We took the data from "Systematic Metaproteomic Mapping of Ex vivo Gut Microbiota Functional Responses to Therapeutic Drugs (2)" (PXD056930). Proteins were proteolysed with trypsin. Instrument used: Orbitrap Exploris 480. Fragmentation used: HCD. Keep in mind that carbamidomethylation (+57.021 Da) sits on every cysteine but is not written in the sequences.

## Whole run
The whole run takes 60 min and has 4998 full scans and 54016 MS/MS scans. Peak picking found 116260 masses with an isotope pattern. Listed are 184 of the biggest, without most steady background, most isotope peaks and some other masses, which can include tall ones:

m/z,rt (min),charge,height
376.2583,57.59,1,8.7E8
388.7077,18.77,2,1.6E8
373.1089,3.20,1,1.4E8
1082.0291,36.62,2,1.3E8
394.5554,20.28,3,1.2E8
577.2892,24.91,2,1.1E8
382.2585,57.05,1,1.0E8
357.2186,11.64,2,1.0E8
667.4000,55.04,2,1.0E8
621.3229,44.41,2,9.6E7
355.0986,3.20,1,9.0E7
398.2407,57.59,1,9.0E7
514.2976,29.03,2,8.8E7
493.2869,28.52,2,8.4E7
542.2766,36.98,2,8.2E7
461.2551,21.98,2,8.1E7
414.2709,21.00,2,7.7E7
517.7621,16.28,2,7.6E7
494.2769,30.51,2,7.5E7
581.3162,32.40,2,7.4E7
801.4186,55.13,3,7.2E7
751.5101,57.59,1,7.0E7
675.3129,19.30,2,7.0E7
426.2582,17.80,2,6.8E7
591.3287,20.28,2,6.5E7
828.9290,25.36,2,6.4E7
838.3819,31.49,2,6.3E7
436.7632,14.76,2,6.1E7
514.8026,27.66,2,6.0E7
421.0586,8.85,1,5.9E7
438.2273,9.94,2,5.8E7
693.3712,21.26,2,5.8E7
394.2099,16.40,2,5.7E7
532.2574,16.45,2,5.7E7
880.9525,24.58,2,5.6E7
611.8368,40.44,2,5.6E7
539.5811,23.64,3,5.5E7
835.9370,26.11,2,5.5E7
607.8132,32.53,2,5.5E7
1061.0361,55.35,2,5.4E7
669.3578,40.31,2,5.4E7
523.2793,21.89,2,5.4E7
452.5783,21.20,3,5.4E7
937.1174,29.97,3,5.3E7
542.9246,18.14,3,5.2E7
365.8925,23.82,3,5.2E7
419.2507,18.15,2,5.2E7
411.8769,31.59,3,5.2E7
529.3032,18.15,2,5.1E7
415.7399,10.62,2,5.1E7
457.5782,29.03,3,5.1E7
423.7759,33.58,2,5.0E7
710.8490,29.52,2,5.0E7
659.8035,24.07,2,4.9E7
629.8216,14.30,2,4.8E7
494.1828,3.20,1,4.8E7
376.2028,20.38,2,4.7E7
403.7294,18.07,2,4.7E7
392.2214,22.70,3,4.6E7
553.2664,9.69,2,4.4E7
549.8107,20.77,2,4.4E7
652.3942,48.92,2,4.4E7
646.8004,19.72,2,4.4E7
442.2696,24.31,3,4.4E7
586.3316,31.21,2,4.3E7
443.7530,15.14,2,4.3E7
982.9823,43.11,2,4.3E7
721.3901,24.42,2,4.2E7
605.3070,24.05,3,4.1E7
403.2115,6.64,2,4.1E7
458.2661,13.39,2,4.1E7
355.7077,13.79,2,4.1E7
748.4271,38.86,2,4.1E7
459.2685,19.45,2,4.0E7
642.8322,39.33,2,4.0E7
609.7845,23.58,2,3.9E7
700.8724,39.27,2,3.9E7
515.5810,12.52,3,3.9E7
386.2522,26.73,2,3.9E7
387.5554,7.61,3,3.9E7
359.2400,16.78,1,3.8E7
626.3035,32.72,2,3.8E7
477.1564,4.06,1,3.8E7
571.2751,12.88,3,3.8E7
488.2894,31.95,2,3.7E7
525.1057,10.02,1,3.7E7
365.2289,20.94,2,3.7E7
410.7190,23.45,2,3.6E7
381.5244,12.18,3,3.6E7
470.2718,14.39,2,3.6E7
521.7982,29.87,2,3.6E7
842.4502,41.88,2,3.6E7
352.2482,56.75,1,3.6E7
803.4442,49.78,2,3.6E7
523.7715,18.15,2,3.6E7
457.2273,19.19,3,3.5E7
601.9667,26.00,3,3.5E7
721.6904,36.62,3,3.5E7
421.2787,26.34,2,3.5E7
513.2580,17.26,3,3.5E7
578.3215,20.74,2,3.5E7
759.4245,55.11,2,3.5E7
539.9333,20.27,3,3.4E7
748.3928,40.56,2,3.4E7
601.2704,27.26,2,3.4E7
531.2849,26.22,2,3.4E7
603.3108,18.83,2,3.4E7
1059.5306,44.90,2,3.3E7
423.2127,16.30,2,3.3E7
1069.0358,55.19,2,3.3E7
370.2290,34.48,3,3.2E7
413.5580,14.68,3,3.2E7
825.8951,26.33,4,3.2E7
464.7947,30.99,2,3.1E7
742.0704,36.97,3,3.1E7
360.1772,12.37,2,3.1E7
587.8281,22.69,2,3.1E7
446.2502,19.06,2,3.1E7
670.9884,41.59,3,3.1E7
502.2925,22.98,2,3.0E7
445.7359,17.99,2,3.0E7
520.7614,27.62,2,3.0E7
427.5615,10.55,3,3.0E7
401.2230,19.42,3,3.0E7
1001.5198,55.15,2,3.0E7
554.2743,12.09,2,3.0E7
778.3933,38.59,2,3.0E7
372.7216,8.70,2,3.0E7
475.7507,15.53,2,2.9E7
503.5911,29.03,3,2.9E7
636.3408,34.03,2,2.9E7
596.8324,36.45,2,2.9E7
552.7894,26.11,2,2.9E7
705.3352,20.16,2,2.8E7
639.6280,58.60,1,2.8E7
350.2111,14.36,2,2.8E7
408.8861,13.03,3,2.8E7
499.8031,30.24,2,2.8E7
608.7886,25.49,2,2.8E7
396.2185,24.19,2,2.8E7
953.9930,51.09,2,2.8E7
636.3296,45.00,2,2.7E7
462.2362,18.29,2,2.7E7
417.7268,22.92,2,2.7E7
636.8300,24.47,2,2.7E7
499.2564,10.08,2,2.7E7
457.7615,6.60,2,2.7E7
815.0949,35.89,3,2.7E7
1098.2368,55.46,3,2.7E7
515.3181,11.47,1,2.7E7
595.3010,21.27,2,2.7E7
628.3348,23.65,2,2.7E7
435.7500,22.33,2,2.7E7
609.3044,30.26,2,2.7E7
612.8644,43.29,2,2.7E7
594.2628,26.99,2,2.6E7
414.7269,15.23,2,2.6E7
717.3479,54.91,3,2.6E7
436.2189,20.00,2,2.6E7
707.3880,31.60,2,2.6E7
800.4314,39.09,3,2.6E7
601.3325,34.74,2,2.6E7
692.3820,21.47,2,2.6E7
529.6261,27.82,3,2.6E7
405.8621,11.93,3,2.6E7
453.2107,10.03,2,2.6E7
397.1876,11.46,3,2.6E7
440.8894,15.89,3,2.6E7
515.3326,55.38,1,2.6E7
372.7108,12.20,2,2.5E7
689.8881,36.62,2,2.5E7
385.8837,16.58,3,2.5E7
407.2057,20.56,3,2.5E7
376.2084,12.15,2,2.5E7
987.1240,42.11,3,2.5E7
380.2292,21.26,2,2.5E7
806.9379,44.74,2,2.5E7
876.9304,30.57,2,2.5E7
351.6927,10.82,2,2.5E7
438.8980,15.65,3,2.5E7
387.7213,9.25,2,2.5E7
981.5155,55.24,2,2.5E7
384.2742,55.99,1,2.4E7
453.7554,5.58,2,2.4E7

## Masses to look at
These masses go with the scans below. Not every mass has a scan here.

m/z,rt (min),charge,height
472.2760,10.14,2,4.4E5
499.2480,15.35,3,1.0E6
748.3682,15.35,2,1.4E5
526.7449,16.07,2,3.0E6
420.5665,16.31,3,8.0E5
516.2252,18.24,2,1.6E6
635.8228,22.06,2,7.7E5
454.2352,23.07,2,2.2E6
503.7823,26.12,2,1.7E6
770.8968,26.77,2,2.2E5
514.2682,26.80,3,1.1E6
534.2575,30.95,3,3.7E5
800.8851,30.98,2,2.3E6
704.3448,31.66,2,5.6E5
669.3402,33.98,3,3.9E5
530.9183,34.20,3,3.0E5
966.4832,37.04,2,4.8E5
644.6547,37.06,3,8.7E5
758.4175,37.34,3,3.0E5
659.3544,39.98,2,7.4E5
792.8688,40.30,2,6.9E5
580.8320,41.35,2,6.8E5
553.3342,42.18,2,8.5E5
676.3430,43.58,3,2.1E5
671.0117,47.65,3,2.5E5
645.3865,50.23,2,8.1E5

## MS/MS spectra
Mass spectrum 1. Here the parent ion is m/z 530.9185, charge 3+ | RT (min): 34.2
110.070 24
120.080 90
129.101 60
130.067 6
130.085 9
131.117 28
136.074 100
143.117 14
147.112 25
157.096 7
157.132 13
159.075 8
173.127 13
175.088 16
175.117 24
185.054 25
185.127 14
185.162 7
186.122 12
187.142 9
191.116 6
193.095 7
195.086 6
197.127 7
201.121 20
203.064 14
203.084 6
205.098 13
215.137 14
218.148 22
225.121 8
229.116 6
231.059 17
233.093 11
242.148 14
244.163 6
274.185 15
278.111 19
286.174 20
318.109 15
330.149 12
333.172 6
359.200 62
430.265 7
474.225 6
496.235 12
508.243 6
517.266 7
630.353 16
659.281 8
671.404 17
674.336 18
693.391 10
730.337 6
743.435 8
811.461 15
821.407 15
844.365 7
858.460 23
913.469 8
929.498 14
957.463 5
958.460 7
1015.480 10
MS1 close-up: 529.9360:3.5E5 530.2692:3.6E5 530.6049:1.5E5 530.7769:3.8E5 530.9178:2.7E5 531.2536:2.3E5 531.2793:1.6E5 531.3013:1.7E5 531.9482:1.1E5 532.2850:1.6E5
Proposed sequence: DDAGKFLNAYYDAK
ID confidence: 0.99
Also possible: none
Fragment assignments: imm(F) 120.080, y1-H2O 129.101, y1-NH3 130.085, imm(Y) 136.074, y1 147.112, y2-NH3 201.121, a2 203.064, y2 218.148, b2 231.059, y5 2+ 330.149, y3 333.172, y4 496.235, y6 730.337, y7 844.365, y8 957.463
Another precursor seems to contribute: LQTMVGHFSIDPSR/3 at m/z 529.94, with y1 175.117, b2 242.148, y3 359.200, y4 474.225, y6 674.336, y7 821.407, y8 958.460, y9 1015.480

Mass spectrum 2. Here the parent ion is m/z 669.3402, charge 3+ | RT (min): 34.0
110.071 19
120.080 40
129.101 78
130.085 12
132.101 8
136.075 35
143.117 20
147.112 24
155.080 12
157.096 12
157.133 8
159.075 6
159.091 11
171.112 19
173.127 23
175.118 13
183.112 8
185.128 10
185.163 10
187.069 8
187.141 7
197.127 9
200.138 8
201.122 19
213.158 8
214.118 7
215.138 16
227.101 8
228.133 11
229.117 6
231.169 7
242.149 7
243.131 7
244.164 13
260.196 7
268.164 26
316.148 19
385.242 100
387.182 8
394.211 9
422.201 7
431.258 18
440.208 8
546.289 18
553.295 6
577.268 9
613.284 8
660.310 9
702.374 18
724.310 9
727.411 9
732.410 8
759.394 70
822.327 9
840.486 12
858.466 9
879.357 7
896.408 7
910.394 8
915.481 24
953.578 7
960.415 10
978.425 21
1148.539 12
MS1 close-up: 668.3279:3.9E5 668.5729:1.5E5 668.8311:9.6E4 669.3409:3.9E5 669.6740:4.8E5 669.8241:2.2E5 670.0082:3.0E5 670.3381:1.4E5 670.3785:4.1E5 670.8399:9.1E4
Proposed sequence: FNDKGEMVGLGVGGVDGNLK
ID confidence: 0.90
Also possible: none
Fragment assignments: imm(F) 120.080, y1-H2O 129.101, y1-NH3 130.085, y1 147.112, internal GVG 214.118, internal GLG 228.133, y2 260.196, y4 431.258, y5 546.289, y7 702.374, y8 759.394, b7 822.327, y9 858.466, y10 915.481, b9-H2O 960.415, b9 978.425, b11 1148.539

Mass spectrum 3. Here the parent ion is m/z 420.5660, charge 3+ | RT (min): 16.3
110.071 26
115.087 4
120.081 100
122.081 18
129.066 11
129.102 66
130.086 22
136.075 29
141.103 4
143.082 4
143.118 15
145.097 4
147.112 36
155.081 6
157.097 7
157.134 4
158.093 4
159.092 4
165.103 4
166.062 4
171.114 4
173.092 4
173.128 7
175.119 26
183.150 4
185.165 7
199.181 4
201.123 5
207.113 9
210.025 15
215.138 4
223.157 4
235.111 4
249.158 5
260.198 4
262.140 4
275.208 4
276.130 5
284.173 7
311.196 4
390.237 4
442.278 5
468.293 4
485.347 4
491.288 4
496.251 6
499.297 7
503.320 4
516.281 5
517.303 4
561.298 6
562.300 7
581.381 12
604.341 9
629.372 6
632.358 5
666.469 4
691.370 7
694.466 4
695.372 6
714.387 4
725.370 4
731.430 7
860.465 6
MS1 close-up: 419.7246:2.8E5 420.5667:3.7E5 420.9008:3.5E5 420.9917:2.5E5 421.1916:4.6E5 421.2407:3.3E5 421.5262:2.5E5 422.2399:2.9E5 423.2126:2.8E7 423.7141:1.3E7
Proposed sequence: VGAATEVELKDK
ID confidence: 0.99
Also possible: none
Fragment assignments: a2 129.102, y1-NH3 130.086, y1 147.112, b2 157.097, y2 262.140, y3 390.237, y4 503.320, y5 632.358, y6 731.430, y7 860.465

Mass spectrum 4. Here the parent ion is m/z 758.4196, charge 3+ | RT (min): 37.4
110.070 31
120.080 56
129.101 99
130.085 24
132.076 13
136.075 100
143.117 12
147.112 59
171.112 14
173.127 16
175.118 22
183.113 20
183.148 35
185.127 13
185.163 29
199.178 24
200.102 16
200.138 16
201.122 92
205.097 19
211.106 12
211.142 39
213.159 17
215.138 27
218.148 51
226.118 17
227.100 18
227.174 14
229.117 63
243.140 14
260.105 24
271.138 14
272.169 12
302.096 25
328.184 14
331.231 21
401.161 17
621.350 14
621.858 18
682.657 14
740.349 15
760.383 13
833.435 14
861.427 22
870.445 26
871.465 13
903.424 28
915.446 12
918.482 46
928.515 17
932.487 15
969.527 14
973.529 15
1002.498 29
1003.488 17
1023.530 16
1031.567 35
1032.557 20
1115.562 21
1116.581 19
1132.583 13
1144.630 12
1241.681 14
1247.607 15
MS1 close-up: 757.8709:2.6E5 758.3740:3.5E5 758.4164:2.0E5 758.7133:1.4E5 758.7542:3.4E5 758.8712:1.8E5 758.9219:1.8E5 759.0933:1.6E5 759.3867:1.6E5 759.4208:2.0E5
Proposed sequence: EVVYNKDTPDKNLAEIIIAK
ID confidence: 0.85
Also possible: none
Fragment assignments: y1-H2O 129.101, y1-NH3 130.085, imm(Y) 136.075, y1 147.112, y2-H2O 200.138, a2 201.122, b2-H2O 211.106, y2 218.148, b2 229.117, b3 328.184, y3 331.231, y17 2+ 973.529

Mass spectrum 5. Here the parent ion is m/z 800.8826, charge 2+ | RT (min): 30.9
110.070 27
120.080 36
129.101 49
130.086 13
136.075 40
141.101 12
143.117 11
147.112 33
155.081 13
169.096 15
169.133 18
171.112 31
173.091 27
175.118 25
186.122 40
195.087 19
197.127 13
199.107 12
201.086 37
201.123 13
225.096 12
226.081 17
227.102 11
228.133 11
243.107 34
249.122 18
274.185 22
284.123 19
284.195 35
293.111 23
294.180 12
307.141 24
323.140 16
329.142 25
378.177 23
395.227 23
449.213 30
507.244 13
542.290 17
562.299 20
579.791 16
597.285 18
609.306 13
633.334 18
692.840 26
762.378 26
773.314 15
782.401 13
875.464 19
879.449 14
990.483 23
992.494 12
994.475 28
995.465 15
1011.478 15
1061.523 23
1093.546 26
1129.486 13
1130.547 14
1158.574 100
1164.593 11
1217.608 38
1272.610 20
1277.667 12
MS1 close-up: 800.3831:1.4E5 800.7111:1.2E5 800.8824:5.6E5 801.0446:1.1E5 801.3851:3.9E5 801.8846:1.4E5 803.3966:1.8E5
Proposed sequence: AEQNPADIEALAACK
ID confidence: 0.99
Also possible: none
Fragment assignments: y1-H2O 129.101, y1-NH3 130.086, y1 147.112, a2 173.091, b2 201.086, internal PAD 284.123, y2 307.141, b3 329.142, y3 378.177, y4 449.213, y5 562.299, y11 2+ 579.791, internal PADIEA 597.285, y6 633.334, y7 762.378, y8 875.464, y9 990.483, y10 1061.523, y11 1158.574, y12 1272.610

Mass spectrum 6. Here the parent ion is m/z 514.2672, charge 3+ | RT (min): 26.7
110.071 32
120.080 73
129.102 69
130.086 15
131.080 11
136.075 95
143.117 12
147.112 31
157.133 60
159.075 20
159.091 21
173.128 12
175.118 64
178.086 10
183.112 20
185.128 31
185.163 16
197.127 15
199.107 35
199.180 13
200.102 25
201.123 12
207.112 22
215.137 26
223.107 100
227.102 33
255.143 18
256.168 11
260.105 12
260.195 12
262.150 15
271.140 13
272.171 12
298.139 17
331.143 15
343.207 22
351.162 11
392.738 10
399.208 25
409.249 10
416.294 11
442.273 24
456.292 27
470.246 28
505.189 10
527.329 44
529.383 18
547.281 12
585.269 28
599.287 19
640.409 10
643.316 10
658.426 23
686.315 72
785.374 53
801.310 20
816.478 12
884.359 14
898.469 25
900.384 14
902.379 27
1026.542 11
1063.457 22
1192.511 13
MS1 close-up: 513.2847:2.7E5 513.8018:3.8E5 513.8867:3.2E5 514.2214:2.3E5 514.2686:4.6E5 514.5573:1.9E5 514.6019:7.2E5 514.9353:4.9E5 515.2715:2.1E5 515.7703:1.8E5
Proposed sequence: LAQAMQIVTGESHR
ID confidence: 0.99
Also possible: none
Fragment assignments: imm(H) 110.071, a2 157.133, y1 175.118, b2 185.128, internal AQA 271.140, internal QAM 331.143, y3 399.208, y5 585.269, b6 643.316, y6 686.315, y7 785.374, y8 898.469, y9 1026.542

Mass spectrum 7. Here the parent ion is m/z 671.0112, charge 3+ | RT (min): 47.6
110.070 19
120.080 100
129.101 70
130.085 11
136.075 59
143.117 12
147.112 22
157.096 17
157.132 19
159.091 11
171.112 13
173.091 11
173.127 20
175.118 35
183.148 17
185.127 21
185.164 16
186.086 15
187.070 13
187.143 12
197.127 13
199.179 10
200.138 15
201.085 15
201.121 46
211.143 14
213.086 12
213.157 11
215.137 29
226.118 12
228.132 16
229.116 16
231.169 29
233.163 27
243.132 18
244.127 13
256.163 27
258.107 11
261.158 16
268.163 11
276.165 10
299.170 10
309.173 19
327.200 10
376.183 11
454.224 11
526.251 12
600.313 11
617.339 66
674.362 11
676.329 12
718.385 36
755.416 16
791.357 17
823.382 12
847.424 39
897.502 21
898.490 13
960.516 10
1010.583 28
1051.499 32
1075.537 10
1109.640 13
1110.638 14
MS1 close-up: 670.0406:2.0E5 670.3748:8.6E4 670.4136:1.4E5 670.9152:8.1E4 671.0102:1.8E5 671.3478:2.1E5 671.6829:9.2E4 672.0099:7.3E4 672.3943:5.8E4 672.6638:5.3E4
Proposed sequence: FLDKN(deam)GFIDIETPMLTR
ID confidence: 0.98
Also possible: none
Fragment assignments: imm(F) 120.080, y1 175.118, a2 233.163, b4-NH3 2+ 244.127, b2 261.158, y2 276.165, y5 2+ 309.173, b3 376.183, b9 2+ 526.251, y5-NH3 600.313, y5 617.339, b6 676.329, y6 718.385, b7 823.382, y7 847.424, y8 960.516, b9 1051.499, y9 1075.537

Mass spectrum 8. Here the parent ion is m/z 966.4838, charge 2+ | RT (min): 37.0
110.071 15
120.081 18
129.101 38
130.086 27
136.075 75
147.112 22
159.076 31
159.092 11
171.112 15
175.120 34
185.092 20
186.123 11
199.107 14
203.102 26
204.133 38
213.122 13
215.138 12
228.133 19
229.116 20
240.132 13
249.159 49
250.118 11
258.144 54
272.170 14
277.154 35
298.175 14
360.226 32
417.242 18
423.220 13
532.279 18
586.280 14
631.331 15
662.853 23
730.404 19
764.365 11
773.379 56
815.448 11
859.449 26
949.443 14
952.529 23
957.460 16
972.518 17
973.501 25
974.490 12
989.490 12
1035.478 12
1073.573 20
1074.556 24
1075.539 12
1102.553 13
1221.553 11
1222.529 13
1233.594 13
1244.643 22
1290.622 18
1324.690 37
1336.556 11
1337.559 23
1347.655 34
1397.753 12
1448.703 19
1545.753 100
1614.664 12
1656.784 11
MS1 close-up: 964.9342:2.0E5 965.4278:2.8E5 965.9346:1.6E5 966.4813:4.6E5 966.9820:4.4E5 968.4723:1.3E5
Proposed sequence: IYESDPFQHLDQVGVGK
ID confidence: 0.90
Also possible: none
Fragment assignments: imm(H) 110.071, imm(F) 120.081, y1-H2O 129.101, y1-NH3 130.086, imm(Y) 136.075, y1 147.112, y2-H2O 186.123, y2 204.133, a2 249.159, b2 277.154, y4 360.226, y10-NH3 2+ 532.279, y12 2+ 662.853, y8 815.448, y9 952.529, p-H2O 2+ 957.460, y12 1324.690

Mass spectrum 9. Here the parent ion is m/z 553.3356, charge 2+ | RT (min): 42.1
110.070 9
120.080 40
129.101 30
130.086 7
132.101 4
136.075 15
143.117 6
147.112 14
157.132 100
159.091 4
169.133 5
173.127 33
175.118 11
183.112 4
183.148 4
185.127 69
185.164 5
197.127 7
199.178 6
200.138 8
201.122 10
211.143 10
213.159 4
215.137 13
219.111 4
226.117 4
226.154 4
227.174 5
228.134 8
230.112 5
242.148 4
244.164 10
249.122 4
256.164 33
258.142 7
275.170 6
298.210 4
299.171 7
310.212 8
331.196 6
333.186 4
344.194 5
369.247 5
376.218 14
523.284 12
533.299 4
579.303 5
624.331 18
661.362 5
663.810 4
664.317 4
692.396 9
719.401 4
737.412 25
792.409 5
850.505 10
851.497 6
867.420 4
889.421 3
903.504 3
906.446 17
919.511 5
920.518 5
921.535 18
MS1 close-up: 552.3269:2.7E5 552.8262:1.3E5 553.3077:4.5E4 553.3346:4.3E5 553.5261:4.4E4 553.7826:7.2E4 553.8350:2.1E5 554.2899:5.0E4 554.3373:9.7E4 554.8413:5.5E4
Proposed sequence: ALAILTFTQK
ID confidence: 0.99
Also possible: none
Fragment assignments: imm(F) 120.080, y1-H2O 129.101, y1-NH3 130.086, y1 147.112, a2 157.132, b2 185.127, internal LT-H2O 197.127, internal IL-CO 199.178, internal LT 215.137, internal IL 227.174, internal TQ 230.112, internal TF 249.122, b3 256.164, y2-NH3 258.142, y2 275.170, internal LAI 298.210, b4 369.247, y3 376.218, y4 523.284, y5 624.331, y6-H2O 719.401, y6 737.412, y7 850.505, y8 921.535

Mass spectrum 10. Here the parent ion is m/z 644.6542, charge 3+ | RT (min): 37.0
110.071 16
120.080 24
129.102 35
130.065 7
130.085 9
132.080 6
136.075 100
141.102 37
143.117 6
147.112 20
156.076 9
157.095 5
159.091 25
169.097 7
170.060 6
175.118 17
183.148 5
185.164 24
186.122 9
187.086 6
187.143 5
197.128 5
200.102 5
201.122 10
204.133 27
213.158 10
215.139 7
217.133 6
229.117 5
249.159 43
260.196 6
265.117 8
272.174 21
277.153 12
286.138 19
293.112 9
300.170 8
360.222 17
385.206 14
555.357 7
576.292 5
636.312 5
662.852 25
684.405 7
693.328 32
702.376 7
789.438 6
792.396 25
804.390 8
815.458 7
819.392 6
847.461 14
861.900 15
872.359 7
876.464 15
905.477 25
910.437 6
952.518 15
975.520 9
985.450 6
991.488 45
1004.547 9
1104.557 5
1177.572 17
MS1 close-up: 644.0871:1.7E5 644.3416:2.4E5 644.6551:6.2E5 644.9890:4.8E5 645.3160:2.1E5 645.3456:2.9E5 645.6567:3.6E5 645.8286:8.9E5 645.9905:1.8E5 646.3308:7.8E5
Same neutral mass as scan 8, in a different charge state and at about the same time. The peaks in common include that scan's b2, y1, y2, y4, y8, y9 and y12 2+.
Proposed sequence: IYESDPFQHLDQVGVGK
ID confidence: 0.99
Also possible: none
Fragment assignments: imm(H) 110.071, imm(F) 120.080, y1-H2O 129.102, y1-NH3 130.085, imm(Y) 136.075, y1 147.112, y2-H2O 186.122, y2 204.133, a2 249.159, b2 277.153, y4 360.222, y12 2+ 662.852, y7 702.376, y8 815.458, y15-H2O 2+ 819.392, y9 952.518
Another precursor seems to contribute: GDIVLVGQEFGR/2 at m/z 645.35, with y1 175.118, b3 286.138, b4 385.206, y5 636.312, y6 693.328, y7 792.396, y8 905.477, y9 1004.547

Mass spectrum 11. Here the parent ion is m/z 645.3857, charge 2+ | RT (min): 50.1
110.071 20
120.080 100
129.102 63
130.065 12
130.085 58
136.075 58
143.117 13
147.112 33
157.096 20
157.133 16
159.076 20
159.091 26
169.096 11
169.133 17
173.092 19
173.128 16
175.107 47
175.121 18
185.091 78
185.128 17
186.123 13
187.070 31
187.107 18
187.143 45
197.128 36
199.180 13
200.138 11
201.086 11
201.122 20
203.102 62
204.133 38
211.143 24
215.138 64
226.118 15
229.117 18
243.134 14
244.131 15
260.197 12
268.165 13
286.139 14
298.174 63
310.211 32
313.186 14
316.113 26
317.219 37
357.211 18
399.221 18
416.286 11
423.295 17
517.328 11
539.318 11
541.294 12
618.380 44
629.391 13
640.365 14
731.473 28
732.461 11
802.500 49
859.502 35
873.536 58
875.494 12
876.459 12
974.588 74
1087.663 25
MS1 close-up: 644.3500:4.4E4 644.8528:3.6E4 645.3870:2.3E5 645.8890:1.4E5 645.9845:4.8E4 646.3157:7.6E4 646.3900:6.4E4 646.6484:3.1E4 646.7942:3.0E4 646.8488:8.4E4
Proposed sequence: TTLTAAITKVLAS
ID confidence: 0.99
Also possible: none
Fragment assignments: y2-H2O 159.076, a2 175.107, b2-H2O 185.091, b2 203.102, internal TAA-H2O 226.118, internal TAA 244.131, b3-H2O 298.174, internal LTAA 357.211, b4-H2O 399.221, y5 517.328, b6-H2O 541.294, y6 618.380, y7 731.473, y8 802.500, y9 873.536, y10 974.588, y11 1087.663

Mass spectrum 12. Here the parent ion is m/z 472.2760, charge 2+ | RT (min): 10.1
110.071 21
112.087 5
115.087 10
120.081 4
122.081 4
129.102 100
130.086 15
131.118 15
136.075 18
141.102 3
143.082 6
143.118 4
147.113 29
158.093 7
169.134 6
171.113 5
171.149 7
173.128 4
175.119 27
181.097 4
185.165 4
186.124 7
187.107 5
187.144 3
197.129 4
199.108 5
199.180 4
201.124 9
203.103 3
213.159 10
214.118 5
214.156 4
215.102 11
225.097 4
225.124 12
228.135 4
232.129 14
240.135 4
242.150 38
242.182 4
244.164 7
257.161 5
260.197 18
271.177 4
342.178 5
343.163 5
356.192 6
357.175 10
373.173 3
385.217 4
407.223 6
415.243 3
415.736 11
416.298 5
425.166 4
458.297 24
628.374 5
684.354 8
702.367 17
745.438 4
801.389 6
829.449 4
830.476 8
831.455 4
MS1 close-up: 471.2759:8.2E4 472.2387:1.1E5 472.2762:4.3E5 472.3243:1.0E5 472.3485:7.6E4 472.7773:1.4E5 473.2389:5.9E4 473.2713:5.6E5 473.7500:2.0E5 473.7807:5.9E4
Proposed sequence: IKEDPTIK
ID confidence: 0.95
Also possible: none
Fragment assignments: y1-H2O 129.102, y1-NH3 130.086, y1 147.113, y2 260.197, internal KED 373.173, y7-NH3 2+ 407.223, y7 2+ 415.736, y4 458.297, b6 684.354, y6 702.367

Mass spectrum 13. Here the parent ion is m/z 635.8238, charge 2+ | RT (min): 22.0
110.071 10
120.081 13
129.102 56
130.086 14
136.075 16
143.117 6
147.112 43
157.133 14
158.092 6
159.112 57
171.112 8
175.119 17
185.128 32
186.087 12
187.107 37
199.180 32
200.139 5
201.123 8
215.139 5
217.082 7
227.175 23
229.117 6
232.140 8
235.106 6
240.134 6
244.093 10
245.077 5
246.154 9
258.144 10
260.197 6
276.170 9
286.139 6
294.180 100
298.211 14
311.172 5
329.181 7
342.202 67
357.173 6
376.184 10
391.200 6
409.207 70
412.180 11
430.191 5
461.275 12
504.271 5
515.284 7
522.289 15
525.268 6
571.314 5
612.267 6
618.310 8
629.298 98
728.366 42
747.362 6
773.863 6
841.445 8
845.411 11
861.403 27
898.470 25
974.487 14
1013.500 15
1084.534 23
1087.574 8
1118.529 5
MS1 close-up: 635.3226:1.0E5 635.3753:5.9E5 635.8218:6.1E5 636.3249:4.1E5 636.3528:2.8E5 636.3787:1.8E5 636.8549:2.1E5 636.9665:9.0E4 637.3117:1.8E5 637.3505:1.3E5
Proposed sequence: SVADGIVPGNEGR
ID confidence: 0.99
Also possible: none
Fragment assignments: y1-NH3 158.092, a2 159.112, y1 175.119, b2 187.107, y2 232.140, b3-H2O 240.134, internal ADG 244.093, b3 258.144, internal VAD 286.139, internal ADGI 357.173, b5-H2O 412.180, b5 430.191, b6-H2O 525.268, y6-NH3 612.267, y6 629.298, y7 728.366, y8 841.445, y9 898.470, y10 1013.500, y11 1084.534

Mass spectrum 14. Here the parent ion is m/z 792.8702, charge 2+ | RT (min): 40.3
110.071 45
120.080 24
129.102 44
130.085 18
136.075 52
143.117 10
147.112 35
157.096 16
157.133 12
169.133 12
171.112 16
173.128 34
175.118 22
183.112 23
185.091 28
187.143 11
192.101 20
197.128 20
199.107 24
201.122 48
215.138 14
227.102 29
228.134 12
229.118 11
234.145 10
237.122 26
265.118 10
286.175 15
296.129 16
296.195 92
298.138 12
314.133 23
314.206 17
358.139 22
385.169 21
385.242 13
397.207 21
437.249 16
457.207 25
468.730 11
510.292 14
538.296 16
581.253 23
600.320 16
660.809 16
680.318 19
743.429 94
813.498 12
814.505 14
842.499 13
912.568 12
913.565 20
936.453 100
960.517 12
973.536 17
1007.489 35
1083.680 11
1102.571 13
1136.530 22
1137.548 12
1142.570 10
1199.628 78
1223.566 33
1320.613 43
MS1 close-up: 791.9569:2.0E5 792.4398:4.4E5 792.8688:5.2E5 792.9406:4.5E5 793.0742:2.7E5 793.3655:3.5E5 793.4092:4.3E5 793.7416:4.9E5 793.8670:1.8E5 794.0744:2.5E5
Proposed sequence: YTPSEAPWDLYSR
ID confidence: 0.99
Also possible: none
Fragment assignments: imm(Y) 136.075, y1 175.118, a2 237.122, b2 265.118, internal EAP 298.138, internal PSE 314.133, internal PSEA 385.169, y7 2+ 468.730, y4 538.296, y11 2+ 660.809, y7 936.453, y8 1007.489, y9 1136.530, y10 1223.566, y11 1320.613

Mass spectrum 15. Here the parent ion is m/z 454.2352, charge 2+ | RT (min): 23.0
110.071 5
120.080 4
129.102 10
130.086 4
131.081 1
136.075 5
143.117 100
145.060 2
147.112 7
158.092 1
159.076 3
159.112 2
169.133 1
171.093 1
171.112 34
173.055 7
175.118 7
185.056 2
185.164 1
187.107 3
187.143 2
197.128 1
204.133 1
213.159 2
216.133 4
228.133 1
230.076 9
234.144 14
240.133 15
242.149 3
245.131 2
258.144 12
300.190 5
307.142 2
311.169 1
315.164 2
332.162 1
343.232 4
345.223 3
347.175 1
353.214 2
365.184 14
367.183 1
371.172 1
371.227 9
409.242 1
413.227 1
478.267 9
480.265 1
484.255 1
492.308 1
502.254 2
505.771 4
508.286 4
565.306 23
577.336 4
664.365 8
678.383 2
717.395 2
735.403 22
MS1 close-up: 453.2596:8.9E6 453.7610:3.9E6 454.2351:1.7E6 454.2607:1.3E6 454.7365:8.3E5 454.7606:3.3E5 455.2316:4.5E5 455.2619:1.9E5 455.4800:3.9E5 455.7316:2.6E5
Proposed sequence: DGGIGYGIR
ID confidence: 0.99
Also possible: none
Fragment assignments: imm(Y) 136.075, a2 145.060, y1-NH3 158.092, b2 173.055, y1 175.118, internal GGI 228.133, b3 230.076, y3 345.223, y4 508.286, y5 565.306

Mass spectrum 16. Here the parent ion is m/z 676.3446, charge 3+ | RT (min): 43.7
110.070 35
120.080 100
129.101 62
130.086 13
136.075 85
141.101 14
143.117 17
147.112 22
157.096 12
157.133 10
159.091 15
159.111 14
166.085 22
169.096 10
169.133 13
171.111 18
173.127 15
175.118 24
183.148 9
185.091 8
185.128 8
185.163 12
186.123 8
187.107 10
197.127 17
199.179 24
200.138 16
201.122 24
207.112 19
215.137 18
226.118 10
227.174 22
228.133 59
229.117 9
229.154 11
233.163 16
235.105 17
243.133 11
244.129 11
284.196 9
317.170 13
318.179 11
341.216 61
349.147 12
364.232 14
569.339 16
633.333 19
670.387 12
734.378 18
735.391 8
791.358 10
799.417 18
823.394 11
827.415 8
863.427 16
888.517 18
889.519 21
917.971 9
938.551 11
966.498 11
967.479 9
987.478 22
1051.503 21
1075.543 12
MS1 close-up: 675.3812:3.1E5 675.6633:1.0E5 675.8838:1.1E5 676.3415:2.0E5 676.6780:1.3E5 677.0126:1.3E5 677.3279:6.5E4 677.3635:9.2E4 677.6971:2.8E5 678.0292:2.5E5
Compared with scan 7, this peptide measures about 16.00 Da heavier. Shared peaks include that scan's b7, b9 and y1. Moved by the same mass, divided by the ion's charge: scan 7's y5 to 633.333, y5 2+ to 317.170, y6 to 734.378, y7 to 863.427.
Proposed sequence: FLDKN(deam)GFIDIETPM(ox)LTR
ID confidence: 0.70
Also possible: none
Fragment assignments: imm(F) 120.080, y1 175.118, y3-H2O 2+ 186.123, a2 233.163, b4-NH3 2+ 244.129, y5 2+ 317.170, internal GFI 318.179, y5-CH4SO 569.339, y5 633.333, y6-CH4SO 670.387, y6 734.378, b7 823.394, y7 863.427, b9 1051.503

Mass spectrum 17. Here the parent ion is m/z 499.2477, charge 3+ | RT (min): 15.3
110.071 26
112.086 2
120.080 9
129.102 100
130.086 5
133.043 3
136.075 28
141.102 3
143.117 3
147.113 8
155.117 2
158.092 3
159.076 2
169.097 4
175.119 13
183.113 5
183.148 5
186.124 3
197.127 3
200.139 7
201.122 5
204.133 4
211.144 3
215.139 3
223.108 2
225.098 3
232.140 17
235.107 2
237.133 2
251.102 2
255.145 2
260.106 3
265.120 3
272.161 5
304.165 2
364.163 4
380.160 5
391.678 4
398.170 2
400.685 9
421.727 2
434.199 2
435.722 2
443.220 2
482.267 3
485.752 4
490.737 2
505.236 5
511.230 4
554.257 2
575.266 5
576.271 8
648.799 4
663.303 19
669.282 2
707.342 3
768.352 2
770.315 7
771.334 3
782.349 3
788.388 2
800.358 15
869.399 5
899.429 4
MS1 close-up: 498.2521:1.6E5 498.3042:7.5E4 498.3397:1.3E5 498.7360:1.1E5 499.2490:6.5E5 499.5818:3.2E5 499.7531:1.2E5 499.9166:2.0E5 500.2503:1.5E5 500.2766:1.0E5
Proposed sequence: AKFSYVHSAASDGR
ID confidence: 0.99
Also possible: none
Fragment assignments: imm(H) 110.071, imm(R-NH3) 112.086, imm(F) 120.080, imm(Y) 136.075, y1-NH3 158.092, internal SA 159.076, y1 175.119, b2-NH3 183.113, b2 200.139, internal SY-CO 223.108, internal HS 225.098, y2 232.140, internal FS 235.107, internal VH 237.133, internal SY 251.102, internal FSY-H2O 380.160, y8-H2O 2+ 391.678, internal FSY 398.170, y8 2+ 400.685, y4 434.199, y5 505.236, y11 2+ 575.266, y6 576.271, y12 2+ 648.799, y7 663.303, y8-H2O 782.349, y8 800.358, y9 899.429

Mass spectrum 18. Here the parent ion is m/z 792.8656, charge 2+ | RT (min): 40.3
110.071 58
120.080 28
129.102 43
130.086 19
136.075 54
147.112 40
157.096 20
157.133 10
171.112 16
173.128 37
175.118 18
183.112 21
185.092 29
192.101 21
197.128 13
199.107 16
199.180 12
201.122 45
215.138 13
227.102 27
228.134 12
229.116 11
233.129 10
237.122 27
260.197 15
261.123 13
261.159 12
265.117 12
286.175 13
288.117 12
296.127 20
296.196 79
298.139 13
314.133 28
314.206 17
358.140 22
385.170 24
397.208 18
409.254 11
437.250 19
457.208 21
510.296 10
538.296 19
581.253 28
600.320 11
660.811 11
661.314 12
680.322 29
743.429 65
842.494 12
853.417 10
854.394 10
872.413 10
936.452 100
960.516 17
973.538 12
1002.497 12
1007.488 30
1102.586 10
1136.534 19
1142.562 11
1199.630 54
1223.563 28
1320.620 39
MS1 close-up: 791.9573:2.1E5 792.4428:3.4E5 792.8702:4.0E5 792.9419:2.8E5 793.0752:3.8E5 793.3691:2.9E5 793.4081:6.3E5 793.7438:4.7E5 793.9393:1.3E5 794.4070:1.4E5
Same precursor as scan 14 and at about the same time. Shared peaks include that scan's y1, y4, y7, y8, y9, y10, y11 and y11 2+.
Proposed sequence: YTPSEAPWDLYSR
ID confidence: 0.99
Also possible: none
Fragment assignments: imm(Y) 136.075, y1 175.118, a2 237.122, b2 265.117, internal SEA 288.117, internal EAP 298.139, internal PSE 314.133, internal PSEA 385.170, y4 538.296, y11 2+ 660.811, y11 2+ isotope 661.314, y7 936.452, y8 1007.488, y9 1136.534, y10 1223.563, y11 1320.620

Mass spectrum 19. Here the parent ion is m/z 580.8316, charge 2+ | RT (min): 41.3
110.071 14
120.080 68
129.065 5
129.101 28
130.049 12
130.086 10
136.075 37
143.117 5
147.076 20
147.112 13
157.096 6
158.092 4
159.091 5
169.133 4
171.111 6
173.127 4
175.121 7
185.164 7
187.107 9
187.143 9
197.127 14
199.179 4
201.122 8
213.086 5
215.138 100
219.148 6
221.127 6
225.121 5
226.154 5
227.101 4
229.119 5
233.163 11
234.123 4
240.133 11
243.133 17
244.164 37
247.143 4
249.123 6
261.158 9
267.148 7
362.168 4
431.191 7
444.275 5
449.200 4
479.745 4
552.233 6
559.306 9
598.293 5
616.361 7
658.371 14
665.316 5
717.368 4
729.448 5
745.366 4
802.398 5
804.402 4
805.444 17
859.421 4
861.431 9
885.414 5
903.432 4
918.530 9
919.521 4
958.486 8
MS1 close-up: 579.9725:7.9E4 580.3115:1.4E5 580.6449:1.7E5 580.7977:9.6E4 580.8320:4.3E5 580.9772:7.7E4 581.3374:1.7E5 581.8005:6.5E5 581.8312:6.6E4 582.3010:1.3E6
Proposed sequence: EIIFVDSLPK
ID confidence: 0.99
Also possible: none
Fragment assignments: imm(F) 120.080, y1-H2O 129.101, y1-NH3 130.086, y1 147.112, internal SL-CO 173.127, internal SL 201.122, a2 215.138, internal FV-CO 219.148, b2-H2O 225.121, y2-H2O 226.154, internal IF-CO 233.163, b2 243.133, y2 244.164, internal FV 247.143, internal IF 261.158, internal FVD 362.168, y4 444.275, internal FVDS 449.200, y5 559.306, y6 658.371, b6 717.368, b7 804.402, y7 805.444, y8 918.530

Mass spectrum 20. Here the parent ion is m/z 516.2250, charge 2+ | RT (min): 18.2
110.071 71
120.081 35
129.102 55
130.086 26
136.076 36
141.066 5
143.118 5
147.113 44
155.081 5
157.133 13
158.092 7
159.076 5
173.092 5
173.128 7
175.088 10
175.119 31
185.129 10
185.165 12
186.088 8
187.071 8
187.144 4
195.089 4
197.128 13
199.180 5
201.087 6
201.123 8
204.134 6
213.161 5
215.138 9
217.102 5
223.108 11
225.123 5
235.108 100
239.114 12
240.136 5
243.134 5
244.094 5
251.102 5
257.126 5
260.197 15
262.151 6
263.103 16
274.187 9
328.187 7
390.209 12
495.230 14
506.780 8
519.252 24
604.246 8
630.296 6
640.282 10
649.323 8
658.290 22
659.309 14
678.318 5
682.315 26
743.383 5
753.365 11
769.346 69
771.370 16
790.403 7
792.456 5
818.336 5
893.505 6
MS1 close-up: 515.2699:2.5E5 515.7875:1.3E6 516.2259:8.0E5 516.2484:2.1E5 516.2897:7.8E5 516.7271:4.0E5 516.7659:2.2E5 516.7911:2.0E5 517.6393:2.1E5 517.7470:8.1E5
Proposed sequence: DFSYEQSR
ID confidence: 0.99
Also possible: none
Fragment assignments: imm(F) 120.081, imm(Y) 136.076, y1-NH3 158.092, y1 175.119, a2 235.108, y2 262.151, b2 263.103, y3 390.209, y4 519.252, y5 682.315, y6 769.346

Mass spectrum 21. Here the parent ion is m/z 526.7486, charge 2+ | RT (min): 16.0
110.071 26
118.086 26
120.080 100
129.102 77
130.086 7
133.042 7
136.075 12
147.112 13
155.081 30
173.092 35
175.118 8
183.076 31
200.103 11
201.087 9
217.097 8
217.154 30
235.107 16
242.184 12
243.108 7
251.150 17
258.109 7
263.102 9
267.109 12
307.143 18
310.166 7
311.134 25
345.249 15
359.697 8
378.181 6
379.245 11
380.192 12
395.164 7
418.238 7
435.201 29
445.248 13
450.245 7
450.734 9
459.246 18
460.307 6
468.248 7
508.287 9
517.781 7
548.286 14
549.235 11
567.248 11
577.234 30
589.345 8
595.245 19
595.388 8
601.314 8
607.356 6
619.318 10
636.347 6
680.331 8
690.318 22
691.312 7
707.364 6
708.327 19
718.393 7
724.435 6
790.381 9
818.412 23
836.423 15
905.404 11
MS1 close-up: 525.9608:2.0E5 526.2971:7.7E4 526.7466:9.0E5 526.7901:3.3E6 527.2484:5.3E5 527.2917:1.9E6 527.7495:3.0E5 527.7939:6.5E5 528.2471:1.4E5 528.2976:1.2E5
Proposed sequence: FDNQLGACK
ID confidence: 0.90
Also possible: none
Fragment assignments: imm(F) 120.080, y1-H2O 129.102, y1-NH3 130.086, imm(C(cam)) 133.042, y1 147.112, a2 235.107, b2 263.102, y2 307.143, y3 378.181, y4 435.201, y5 548.286, y7 790.381, y8 905.404

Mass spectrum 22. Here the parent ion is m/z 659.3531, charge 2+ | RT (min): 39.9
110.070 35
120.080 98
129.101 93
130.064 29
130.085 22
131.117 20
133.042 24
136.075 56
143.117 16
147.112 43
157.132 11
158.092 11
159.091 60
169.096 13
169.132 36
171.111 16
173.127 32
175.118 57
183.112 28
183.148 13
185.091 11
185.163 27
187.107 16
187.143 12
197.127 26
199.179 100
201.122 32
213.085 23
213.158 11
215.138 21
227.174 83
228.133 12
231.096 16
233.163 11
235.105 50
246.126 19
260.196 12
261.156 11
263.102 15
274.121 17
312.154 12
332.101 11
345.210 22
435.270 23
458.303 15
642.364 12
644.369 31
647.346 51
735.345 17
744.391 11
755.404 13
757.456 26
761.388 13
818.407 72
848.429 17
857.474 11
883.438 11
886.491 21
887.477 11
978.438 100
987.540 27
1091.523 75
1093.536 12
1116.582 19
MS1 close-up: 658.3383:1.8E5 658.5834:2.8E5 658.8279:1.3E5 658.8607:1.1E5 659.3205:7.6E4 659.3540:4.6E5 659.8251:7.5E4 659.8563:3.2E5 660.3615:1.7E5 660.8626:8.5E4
Proposed sequence: LLLCGNPDFIR
ID confidence: 0.99
Also possible: none
Fragment assignments: imm(F) 120.080, imm(C(cam)) 133.042, y1-NH3 158.092, y1 175.118, a2 199.179, b2 227.174, internal CGN 332.101, y3 435.270, y5 647.346, y6 761.388, y7 818.407, y8 978.438, y9 1091.523

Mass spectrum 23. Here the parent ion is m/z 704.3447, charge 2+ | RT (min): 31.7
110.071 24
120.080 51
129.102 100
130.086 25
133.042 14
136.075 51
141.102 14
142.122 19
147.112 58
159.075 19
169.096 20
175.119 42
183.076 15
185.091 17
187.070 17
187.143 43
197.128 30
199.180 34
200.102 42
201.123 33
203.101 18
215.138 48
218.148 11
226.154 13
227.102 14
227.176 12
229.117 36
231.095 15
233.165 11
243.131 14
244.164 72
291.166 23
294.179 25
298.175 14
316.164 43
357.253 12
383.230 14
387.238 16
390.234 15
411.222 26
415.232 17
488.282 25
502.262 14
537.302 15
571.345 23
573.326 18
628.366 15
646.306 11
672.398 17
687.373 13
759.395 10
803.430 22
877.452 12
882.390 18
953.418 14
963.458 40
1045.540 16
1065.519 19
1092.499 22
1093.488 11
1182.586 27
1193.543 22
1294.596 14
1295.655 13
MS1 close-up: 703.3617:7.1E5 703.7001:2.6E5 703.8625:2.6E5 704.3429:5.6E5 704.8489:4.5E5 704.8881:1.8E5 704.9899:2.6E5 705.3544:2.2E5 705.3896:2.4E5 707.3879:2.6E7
Proposed sequence: ITTECMVTDLPK
ID confidence: 0.99
Also possible: none
Fragment assignments: y1-H2O 129.102, y1-NH3 130.086, imm(C(cam)) 133.042, y1 147.112, a2 187.143, b2-H2O 197.128, b2 215.138, y2-H2O 226.154, y2 244.164, b3-H2O 298.175, y3 357.253, y5 573.326, y6 672.398, y7 803.430, y8 963.458, y9 1092.499, y10 1193.543, y11 1294.596

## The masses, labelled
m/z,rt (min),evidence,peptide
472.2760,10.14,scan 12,IKEDPTIK
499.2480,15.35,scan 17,AKFSYVHSAASDGR
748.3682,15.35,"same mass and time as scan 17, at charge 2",AKFSYVHSAASDGR
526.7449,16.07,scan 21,FDNQLGACK
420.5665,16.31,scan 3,VGAATEVELKDK
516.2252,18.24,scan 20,DFSYEQSR
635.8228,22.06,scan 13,SVADGIVPGNEGR
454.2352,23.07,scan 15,DGGIGYGIR
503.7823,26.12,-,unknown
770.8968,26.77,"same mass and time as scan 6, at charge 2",LAQAMQIVTGESHR
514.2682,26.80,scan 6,LAQAMQIVTGESHR
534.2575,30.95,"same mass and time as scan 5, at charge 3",AEQNPADIEALAACK
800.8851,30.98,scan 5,AEQNPADIEALAACK
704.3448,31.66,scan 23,ITTECMVTDLPK
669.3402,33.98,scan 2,FNDKGEMVGLGVGGVDGNLK
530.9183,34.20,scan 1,DDAGKFLNAYYDAK
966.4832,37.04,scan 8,IYESDPFQHLDQVGVGK
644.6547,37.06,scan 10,IYESDPFQHLDQVGVGK
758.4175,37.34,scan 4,EVVYNKDTPDKNLAEIIIAK
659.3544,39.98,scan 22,LLLCGNPDFIR
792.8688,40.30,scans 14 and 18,YTPSEAPWDLYSR
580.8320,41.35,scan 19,EIIFVDSLPK
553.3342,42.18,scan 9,ALAILTFTQK
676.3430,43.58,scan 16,FLDKN(deam)GFIDIETPM(ox)LTR (uncertain)
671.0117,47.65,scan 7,FLDKN(deam)GFIDIETPMLTR
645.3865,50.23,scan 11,TTLTAAITKVLAS